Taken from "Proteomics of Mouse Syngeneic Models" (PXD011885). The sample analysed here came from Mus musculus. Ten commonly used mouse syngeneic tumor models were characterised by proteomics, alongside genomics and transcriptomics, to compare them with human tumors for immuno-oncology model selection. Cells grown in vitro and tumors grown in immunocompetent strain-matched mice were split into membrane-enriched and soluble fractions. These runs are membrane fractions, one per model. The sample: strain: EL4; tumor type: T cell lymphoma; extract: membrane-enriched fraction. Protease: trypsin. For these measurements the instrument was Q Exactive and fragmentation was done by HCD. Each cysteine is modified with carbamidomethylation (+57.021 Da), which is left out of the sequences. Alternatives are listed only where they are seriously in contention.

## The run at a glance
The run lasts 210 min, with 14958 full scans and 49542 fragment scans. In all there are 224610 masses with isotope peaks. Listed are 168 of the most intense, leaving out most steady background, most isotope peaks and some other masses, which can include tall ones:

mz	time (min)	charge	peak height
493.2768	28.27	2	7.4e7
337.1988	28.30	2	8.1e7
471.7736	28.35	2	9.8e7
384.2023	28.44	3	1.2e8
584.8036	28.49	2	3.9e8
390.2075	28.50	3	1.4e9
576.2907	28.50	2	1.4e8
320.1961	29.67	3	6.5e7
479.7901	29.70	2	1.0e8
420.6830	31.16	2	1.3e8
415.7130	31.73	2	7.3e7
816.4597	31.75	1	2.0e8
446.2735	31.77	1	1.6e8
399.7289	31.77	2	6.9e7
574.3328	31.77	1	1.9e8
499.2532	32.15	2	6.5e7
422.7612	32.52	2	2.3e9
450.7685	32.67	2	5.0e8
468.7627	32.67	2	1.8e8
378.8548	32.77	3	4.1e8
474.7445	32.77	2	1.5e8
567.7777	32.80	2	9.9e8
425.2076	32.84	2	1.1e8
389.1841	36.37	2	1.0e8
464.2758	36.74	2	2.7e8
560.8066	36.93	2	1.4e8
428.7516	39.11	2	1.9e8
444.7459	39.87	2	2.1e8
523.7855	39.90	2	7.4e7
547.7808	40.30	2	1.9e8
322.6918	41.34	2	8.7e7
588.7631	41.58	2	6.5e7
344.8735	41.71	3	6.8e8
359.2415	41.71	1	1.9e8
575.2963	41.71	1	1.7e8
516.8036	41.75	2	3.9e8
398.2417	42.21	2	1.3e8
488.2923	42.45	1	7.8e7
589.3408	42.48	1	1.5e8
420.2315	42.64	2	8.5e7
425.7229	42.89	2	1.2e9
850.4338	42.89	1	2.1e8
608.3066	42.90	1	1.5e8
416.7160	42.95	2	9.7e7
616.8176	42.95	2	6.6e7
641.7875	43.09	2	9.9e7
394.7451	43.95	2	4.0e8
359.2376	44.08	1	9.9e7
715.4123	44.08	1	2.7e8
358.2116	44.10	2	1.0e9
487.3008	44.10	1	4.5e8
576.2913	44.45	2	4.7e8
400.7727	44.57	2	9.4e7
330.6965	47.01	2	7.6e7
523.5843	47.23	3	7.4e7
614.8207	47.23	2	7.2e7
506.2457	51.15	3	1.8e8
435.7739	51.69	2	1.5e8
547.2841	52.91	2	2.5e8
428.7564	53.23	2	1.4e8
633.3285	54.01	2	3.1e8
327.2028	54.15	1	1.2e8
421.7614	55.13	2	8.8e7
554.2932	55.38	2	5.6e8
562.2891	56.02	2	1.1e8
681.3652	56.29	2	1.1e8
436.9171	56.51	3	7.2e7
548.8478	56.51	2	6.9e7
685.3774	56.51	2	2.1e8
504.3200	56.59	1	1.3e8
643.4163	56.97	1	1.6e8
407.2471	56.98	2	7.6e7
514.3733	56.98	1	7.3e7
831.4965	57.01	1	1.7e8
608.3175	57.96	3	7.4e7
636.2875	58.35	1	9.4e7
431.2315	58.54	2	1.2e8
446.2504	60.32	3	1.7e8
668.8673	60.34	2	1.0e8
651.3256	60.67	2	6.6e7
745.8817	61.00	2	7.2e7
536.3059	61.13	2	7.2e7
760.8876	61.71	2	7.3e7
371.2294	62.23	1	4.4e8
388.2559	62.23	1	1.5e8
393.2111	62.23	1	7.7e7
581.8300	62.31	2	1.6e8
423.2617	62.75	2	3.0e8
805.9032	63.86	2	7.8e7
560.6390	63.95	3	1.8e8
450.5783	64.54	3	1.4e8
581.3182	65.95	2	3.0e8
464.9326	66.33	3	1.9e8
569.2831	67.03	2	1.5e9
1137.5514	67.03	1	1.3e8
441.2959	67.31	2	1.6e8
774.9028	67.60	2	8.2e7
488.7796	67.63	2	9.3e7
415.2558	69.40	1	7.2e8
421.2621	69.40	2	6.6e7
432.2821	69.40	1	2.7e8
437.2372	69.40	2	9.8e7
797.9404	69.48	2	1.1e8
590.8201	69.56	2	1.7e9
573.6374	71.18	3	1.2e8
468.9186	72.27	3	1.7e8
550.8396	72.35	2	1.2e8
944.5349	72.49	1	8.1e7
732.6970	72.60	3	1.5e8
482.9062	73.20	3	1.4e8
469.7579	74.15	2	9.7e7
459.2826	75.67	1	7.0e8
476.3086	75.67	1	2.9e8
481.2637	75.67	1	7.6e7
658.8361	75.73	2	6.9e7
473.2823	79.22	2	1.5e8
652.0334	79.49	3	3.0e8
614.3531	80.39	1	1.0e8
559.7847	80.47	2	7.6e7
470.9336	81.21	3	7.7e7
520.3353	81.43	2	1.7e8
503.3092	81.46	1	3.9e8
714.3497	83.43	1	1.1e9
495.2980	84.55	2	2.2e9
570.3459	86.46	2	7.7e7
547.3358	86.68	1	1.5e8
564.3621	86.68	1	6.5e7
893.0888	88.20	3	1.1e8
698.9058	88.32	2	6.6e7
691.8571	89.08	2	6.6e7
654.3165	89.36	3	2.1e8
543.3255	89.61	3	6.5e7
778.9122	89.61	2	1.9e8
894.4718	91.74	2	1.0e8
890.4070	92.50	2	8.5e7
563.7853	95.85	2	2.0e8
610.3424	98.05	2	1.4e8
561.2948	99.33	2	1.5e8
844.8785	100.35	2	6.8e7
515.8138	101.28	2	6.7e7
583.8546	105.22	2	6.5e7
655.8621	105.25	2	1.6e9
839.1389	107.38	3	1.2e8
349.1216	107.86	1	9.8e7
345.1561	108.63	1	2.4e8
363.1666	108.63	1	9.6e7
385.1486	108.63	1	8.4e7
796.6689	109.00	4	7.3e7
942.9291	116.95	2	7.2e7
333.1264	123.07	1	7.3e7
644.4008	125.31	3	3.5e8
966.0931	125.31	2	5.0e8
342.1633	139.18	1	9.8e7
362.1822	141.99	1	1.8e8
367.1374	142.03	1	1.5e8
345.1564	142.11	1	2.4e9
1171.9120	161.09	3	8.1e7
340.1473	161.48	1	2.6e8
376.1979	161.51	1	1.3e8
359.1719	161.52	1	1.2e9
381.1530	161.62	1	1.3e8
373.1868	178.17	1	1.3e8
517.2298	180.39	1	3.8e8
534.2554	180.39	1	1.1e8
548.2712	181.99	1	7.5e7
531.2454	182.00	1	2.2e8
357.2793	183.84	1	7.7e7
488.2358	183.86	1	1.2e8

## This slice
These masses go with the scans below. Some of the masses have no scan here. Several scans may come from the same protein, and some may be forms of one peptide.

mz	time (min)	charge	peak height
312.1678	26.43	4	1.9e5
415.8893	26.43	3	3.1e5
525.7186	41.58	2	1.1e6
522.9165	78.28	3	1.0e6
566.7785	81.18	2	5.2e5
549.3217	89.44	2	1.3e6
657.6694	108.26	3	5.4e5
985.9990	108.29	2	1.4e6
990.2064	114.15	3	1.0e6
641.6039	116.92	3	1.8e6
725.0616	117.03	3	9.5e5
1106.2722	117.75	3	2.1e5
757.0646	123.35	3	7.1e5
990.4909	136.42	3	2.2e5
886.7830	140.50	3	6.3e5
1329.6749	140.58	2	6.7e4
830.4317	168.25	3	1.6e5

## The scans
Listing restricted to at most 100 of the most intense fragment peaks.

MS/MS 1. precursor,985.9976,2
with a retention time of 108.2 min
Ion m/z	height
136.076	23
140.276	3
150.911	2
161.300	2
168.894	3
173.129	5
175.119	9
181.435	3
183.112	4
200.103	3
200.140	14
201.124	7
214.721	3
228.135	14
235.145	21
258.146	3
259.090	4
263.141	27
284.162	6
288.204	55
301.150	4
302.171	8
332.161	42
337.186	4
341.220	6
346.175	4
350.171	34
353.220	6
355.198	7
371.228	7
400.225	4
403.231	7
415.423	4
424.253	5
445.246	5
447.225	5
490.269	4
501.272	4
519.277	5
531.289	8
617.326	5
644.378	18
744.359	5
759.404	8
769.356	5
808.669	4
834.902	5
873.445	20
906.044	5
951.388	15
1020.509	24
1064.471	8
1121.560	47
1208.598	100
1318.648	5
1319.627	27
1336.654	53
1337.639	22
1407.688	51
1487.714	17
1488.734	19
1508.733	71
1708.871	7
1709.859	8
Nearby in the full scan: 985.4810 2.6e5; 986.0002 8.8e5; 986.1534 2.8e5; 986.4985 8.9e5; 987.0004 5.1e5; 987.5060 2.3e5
First choice: VYSITAQSTFNDLQDLR - confident, 99%
Source protein: Ras-related protein Rap-1A (Rap1a, P62835) (or a close relative)
Identified fragments:
y10 1208.60
y13 1508.73
y2 288.20
y11 1336.65
y12 1407.69
y9 1121.56
b3-H2O 332.16
b3 350.17
b2 263.14
y11-NH3 1319.63
y8 1020.51
imm Y 136.08
a2 235.15
y7 873.45
y5 644.38
y1 175.12
internal SIT 302.17
y4 531.29
y6 759.40
internal SI 201.12
y15 1708.87
y3 403.23
internal SIT-H2O 284.16
b6-H2O 617.33
internal SI-CO 173.13
y11-H2O 1318.65
b4-H2O 445.25
internal SI-H2O 183.11
internal TAQ 301.15
internal AQ 200.10

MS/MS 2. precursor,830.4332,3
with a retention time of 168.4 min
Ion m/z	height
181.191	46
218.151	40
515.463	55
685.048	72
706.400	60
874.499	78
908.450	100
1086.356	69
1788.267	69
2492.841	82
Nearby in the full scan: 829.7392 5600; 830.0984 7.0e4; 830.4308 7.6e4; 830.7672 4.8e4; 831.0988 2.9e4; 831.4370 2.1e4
First choice: THVDILNDFTLDVMEELTALAK as its M+1 isotope - tentative, 60% or other - tentative, 40%
Source protein: Uridine 5'-monophosphate synthase (Umps, P13439), if the peptide is right
Identified fragments:
b8 908.45
y8 874.50
y2 218.15

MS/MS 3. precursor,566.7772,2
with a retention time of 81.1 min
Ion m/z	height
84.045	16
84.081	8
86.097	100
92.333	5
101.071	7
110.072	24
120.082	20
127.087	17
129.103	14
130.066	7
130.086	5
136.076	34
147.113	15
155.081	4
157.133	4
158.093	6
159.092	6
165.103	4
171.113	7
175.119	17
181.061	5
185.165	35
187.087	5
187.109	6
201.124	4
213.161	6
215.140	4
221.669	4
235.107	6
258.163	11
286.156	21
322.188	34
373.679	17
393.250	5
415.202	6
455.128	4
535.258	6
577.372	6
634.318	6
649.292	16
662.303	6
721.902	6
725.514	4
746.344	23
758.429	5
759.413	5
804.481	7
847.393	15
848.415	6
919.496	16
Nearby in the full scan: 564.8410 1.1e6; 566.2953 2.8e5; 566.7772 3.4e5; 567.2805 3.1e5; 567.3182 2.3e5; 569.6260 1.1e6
First choice: VWTPPDDFR - confident, 99%
Source protein: Large ribosomal subunit protein uL13m (Mrpl13, Q9D1P0)
Identified fragments:
y2 322.19
y6 746.34
b2 286.16
imm F 120.08
y1 175.12
y6++ 373.68
y5 649.29
y7 847.39
a2 258.16
y7-H2O++ 415.20
imm W 159.09
y1-NH3 158.09

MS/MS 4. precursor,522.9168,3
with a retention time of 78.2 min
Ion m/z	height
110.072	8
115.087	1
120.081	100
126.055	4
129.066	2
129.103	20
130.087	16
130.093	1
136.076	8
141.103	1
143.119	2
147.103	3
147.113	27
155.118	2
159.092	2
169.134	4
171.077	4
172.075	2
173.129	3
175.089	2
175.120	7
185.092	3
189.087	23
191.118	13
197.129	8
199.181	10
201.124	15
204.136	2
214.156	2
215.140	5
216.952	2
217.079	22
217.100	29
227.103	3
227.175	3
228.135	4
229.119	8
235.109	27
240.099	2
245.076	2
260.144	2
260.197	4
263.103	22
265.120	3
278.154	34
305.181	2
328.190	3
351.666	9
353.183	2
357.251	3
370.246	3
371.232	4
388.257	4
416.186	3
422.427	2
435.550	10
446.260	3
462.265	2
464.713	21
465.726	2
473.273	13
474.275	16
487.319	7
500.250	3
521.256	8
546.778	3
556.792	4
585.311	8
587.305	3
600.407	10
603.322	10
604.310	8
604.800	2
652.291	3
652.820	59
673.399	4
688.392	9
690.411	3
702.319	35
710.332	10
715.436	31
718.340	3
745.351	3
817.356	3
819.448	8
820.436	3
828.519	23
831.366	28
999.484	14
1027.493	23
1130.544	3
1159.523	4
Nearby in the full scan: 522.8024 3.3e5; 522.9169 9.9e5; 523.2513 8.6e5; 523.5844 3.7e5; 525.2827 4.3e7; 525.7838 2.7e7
First choice: FDPDRFADEPVMK - confident, 99%
Source protein: Cytochrome P450 20A1 (Cyp20a1, Q8BKE6)
Identified fragments:
imm F 120.08
y11++ 652.82
internal PDRFAD 702.32
y2 278.15
y1 147.11
a2 235.11
b2 263.10
y1-H2O 129.10
y4 474.28
y1-NH3 130.09
y11+++ 435.55
y12++ 710.33
y5 603.32
internal PV 197.13
y5-H2O 585.31
internal PV-CO 169.13
y6 718.34
internal EP 227.10
y9++ 546.78
y2-H2O 260.14
internal DE 245.08

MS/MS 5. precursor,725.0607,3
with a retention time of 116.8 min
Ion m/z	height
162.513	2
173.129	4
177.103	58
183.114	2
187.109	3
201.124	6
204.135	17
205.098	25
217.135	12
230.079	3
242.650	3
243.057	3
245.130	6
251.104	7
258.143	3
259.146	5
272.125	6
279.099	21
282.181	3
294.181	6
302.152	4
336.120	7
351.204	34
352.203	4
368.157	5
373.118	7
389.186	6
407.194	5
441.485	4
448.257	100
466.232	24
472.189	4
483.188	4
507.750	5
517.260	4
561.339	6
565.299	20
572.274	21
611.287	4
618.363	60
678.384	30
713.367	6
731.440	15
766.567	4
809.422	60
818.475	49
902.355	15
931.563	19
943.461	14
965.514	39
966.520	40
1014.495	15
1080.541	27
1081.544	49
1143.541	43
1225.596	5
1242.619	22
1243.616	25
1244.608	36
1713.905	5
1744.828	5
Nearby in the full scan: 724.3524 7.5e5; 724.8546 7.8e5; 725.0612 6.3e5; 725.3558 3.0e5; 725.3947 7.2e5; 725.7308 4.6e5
First choice: KIPCDVTEAEVISLGLPFGK - confident, 99%
Source protein: Polypyrimidine tract-binding protein 3 (Ptbp3, Q8BHD7)
Identified fragments:
y4 448.26
y6 618.36
y8 818.48
b10 1143.54
y3 351.20
b11 isotope 1243.62
b11 1242.62
b10++ 572.27
y9 931.56
y2 204.14
y7 731.44
b9 1014.50
b8 943.46
internal PF-CO 217.14
internal PCD 373.12
y5 561.34
internal PF 245.13
internal VT 201.12
b6 713.37
b11-NH3 1225.60
b9++ 507.75
internal VT-CO 173.13
internal PFG 302.15
internal PCDV 472.19
internal SLG 258.14
y2-NH3 187.11
internal VT-H2O 183.11
Further peaks fit a co-eluting peptide: GFYDGVMLVDGFK, 2+, precursor 724.35. Ions: b2 205.10, y2 294.18, y4 466.23, b4 483.19, y5 565.30, y6 678.38, y7 809.42, y9 965.51, y10 1080.54

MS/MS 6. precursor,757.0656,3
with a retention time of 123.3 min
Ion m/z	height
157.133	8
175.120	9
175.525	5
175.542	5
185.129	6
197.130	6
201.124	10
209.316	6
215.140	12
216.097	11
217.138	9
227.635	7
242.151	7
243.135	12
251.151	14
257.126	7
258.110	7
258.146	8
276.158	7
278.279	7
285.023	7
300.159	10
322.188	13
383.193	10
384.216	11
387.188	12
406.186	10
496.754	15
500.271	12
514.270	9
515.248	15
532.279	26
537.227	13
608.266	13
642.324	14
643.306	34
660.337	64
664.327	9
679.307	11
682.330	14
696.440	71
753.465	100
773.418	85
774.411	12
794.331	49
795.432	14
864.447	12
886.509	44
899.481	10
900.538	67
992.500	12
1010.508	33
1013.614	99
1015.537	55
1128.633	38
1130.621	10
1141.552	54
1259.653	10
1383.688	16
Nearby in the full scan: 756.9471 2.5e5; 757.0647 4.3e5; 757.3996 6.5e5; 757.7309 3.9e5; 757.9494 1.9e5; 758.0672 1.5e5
First choice: LHAVCTLSQMLEILQQQEK - confident, 99%
Source protein: Uridine 5'-monophosphate synthase (Umps, P13439)
Identified fragments:
y6 773.42
y5 660.34
y8 1015.54
b10 1141.55
y7 886.51
y9 1128.63
y5-NH3 643.31
b9 1010.51
y4 532.28
b12 1383.69
b9-H2O++ 496.75
y4-NH3 515.25
b6 682.33
b7 795.43
y5-H2O 642.32
b2 251.15
b3 322.19
b8-H2O 864.45
b9-H2O 992.50
y3-NH3 387.19
internal LE 243.14
internal TL 215.14
internal SQ 216.10
y10 1259.65
internal LS 201.12
y4-H2O 514.27
b6-H2O 664.33
y2-H2O 258.15
internal QE 258.11
y2 276.16
internal QQ 257.13
internal LQ 242.15
internal TL-H2O 197.13
Further peaks fit a co-eluting peptide: ALDTVLFGPPLLTR, 2+, precursor 756.95. Ions: y1 175.12, b2 185.13, b3 300.16, b5 500.27, y6 696.44, y7 753.47, y8 900.54, y9 1013.61

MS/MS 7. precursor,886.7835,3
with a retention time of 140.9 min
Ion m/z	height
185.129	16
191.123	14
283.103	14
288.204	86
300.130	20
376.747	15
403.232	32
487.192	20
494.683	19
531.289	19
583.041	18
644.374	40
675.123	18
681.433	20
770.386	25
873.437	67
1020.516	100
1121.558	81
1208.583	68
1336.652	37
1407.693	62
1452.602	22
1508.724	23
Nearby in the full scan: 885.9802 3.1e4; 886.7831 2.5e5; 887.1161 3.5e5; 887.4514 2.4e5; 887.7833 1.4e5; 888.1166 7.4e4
Compared with scan 1, the neutral mass is about 687.35 Da heavier. Shared peaks include scan 1's y5, y7, y8, y9, y10, y11, y12 and y13.
First choice: NGQGFALVYSITAQSTFNDLQDLR - confident, 99%
Source protein: Ras-related protein Rap-1A (Rap1a, P62835) (or a close relative)
Identified fragments:
y8 1020.52
y2 288.20
y9 1121.56
y10 1208.58
y7 873.44
y12 1407.69
y5 644.37
y11 1336.65
y3 403.23
b8-NH3 770.39
y13 1508.72
b3 300.13
b5-NH3 487.19
y4 531.29
internal AL 185.13
b3-NH3 283.10

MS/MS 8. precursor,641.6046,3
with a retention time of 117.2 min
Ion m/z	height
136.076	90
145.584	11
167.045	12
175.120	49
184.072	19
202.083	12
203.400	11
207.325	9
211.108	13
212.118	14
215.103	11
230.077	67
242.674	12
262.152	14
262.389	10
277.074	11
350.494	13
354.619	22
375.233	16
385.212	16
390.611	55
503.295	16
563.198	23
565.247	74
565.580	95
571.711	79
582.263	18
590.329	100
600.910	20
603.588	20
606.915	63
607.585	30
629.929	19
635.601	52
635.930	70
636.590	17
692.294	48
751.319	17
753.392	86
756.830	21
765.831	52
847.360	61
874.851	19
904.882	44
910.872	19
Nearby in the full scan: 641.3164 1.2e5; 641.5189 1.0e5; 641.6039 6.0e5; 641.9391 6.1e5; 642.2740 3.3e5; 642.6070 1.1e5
First choice: none found

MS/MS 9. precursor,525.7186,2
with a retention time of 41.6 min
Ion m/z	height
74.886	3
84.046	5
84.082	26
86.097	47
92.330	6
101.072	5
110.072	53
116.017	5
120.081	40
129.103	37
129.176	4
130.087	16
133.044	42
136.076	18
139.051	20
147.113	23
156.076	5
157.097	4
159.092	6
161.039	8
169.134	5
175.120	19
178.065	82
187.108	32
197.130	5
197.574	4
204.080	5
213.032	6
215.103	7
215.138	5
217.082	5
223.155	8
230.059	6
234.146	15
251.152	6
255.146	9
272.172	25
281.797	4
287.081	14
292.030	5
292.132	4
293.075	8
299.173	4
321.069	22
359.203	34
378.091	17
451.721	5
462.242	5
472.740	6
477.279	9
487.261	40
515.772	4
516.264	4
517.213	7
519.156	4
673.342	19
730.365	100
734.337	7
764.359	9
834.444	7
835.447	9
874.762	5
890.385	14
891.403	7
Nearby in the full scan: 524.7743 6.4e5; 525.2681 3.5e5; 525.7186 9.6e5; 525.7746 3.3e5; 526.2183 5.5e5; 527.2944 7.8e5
First choice: CCGWQSPR - confident, 99%
Source protein: Leukocyte antigen CD37 (Cd37, Q61470)
Identified fragments:
y6 730.37
a1 133.04
y4 487.26
y3 359.20
y2 272.17
b2 321.07
y1 175.12
y5 673.34
b3 378.09
y2-NH3 255.15
a2 293.08
imm W 159.09
imm Q 101.07
imm Q-NH3 84.05

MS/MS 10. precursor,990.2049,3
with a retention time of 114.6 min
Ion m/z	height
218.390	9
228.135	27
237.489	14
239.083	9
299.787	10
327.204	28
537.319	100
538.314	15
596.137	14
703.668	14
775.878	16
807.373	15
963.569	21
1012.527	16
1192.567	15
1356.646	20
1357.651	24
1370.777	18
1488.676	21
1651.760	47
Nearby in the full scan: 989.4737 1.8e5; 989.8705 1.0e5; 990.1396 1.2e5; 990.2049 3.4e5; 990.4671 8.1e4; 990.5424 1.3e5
First choice: unidentified

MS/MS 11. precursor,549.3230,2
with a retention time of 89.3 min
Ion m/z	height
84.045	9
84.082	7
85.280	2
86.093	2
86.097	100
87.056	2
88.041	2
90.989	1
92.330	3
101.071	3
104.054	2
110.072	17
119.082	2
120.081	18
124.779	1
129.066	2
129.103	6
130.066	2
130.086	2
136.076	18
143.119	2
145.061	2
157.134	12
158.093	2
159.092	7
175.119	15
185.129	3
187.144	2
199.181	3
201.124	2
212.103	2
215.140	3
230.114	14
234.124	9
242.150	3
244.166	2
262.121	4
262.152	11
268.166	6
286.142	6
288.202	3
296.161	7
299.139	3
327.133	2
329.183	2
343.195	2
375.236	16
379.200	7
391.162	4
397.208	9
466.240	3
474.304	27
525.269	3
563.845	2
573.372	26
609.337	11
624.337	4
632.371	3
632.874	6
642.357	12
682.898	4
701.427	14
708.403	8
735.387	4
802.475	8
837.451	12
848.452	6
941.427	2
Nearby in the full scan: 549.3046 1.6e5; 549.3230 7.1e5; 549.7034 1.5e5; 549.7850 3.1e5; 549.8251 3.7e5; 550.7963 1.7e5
First choice: [Gln->pyro-Glu]-QAITQVVISR - confident, 99%
Source protein: Sideroflexin-1 (Sfxn1, Q99JR1)
Identified fragments:
imm L/I 86.10
y4 474.30
y5 573.37
y3 375.24
y1 175.12
y6 701.43
internal TQ 230.11
internal AI-CO 157.13
y2 262.15
a1 84.05
b4 397.21
y7 802.48
b3 296.16
b4-H2O 379.20
a3 268.17
b6 624.34
imm Q 101.07
b5 525.27
internal IT 215.14
internal AI 185.13
internal IS 201.12
internal TQ-H2O 212.10
internal TQV 329.18
internal IT-CO 187.14
y1-NH3 158.09

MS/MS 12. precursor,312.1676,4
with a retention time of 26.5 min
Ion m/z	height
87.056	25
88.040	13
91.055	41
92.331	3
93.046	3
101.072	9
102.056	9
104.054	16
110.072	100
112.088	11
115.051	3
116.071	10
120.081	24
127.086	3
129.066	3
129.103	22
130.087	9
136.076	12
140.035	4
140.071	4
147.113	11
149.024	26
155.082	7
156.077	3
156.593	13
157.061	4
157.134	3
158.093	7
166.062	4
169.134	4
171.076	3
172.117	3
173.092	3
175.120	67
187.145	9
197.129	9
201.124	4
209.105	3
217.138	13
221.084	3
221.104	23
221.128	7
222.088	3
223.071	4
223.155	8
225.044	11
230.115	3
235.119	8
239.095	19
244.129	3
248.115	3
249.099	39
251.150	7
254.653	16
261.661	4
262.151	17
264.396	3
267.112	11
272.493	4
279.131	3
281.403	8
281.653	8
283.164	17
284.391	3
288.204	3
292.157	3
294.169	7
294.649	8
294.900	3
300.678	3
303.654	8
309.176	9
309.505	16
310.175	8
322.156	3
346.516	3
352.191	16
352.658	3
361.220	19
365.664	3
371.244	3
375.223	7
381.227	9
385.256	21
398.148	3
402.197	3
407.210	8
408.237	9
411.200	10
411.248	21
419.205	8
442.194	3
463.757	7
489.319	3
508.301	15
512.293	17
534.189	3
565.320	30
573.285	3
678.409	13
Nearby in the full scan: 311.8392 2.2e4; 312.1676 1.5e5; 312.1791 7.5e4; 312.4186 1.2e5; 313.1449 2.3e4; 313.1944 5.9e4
First choice: NSTQHLGPVHR - confident, 99%
Source protein: Nck-associated protein 1-like (Nckap1l, Q8K1X4)
Identified fragments:
imm H 110.07
y1 175.12
y5 565.32
a1 87.06
y3 411.25
y5++ 283.16
y4++ 254.65
y4 508.30
y6 678.41
y2++ 156.59
imm R-NH3 112.09
y7++ 408.24
imm Q 101.07
y8-NH3++ 463.76
y1-NH3 158.09
y2-H2O 294.17
y7+++ 272.49

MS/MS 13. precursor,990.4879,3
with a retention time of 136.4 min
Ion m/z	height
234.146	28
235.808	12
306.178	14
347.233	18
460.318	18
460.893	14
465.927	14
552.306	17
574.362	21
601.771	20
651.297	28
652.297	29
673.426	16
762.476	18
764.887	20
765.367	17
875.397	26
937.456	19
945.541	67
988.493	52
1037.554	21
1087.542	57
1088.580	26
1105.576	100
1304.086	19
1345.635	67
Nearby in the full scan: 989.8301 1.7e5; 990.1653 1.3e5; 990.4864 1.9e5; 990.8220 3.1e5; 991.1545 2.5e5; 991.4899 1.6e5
First choice: HSSTTVFDLVEEYENICGSQVNILSK - fairly confident, 90%
Source protein: Nuclear pore complex protein Nup107 (Nup107, Q8BH74)
Identified fragments:
y10 1105.58
y9 945.54
b12 1345.64
b10 1087.54
b9 988.49
y2 234.15
b8 875.40
y5 574.36
y3 347.23
y4 460.32
y6 673.43

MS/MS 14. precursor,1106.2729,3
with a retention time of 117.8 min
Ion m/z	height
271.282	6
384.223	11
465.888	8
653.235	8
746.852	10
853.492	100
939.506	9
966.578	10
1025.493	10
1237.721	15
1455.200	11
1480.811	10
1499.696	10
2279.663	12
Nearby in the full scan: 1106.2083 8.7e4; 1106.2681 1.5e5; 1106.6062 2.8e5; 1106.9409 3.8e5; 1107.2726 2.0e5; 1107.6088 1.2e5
First choice: ALQAVSAVQSGNLSLPGATANEGTLLPGQSPVLR - tentative, 60% or other - tentative, 40%
Source protein: Polypyrimidine tract-binding protein 3 (Ptbp3, Q8BHD7), if the peptide is right
Identified fragments:
y8 853.49
y12 1237.72
b4 384.22
y9 966.58
y14 1480.81
y19++ 939.51

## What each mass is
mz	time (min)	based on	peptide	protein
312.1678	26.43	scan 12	NSTQHLGPVHR	Nckap1l
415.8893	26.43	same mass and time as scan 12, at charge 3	NSTQHLGPVHR	Nckap1l
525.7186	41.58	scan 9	CCGWQSPR	Cd37
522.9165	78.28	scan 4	FDPDRFADEPVMK	Cyp20a1
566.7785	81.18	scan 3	VWTPPDDFR	Mrpl13
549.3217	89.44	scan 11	[Gln->pyro-Glu]-QAITQVVISR	Sfxn1
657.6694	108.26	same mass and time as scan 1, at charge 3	VYSITAQSTFNDLQDLR	Rap1a (or a close relative)
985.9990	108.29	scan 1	VYSITAQSTFNDLQDLR	Rap1a (or a close relative)
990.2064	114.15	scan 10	unknown	-
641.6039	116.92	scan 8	unknown	-
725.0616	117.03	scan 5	KIPCDVTEAEVISLGLPFGK	Ptbp3
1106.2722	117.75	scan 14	ALQAVSAVQSGNLSLPGATANEGTLLPGQSPVLR (uncertain)	Ptbp3, if the peptide is right
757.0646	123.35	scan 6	LHAVCTLSQMLEILQQQEK	Umps
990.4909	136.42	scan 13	HSSTTVFDLVEEYENICGSQVNILSK	Nup107
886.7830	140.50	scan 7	NGQGFALVYSITAQSTFNDLQDLR	Rap1a (or a close relative)
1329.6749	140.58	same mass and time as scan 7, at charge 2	NGQGFALVYSITAQSTFNDLQDLR	Rap1a (or a close relative)
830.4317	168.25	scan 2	THVDILNDFTLDVMEELTALAK as its M+1 isotope (uncertain)	Umps, if the peptide is right

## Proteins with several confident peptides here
- Scans 1 and 7: 2 peptides of Ras-related protein Rap-1A (Rap1a, P62835). These scans cover residues 74-97 of its 184 residues. Each could also come from a close relative.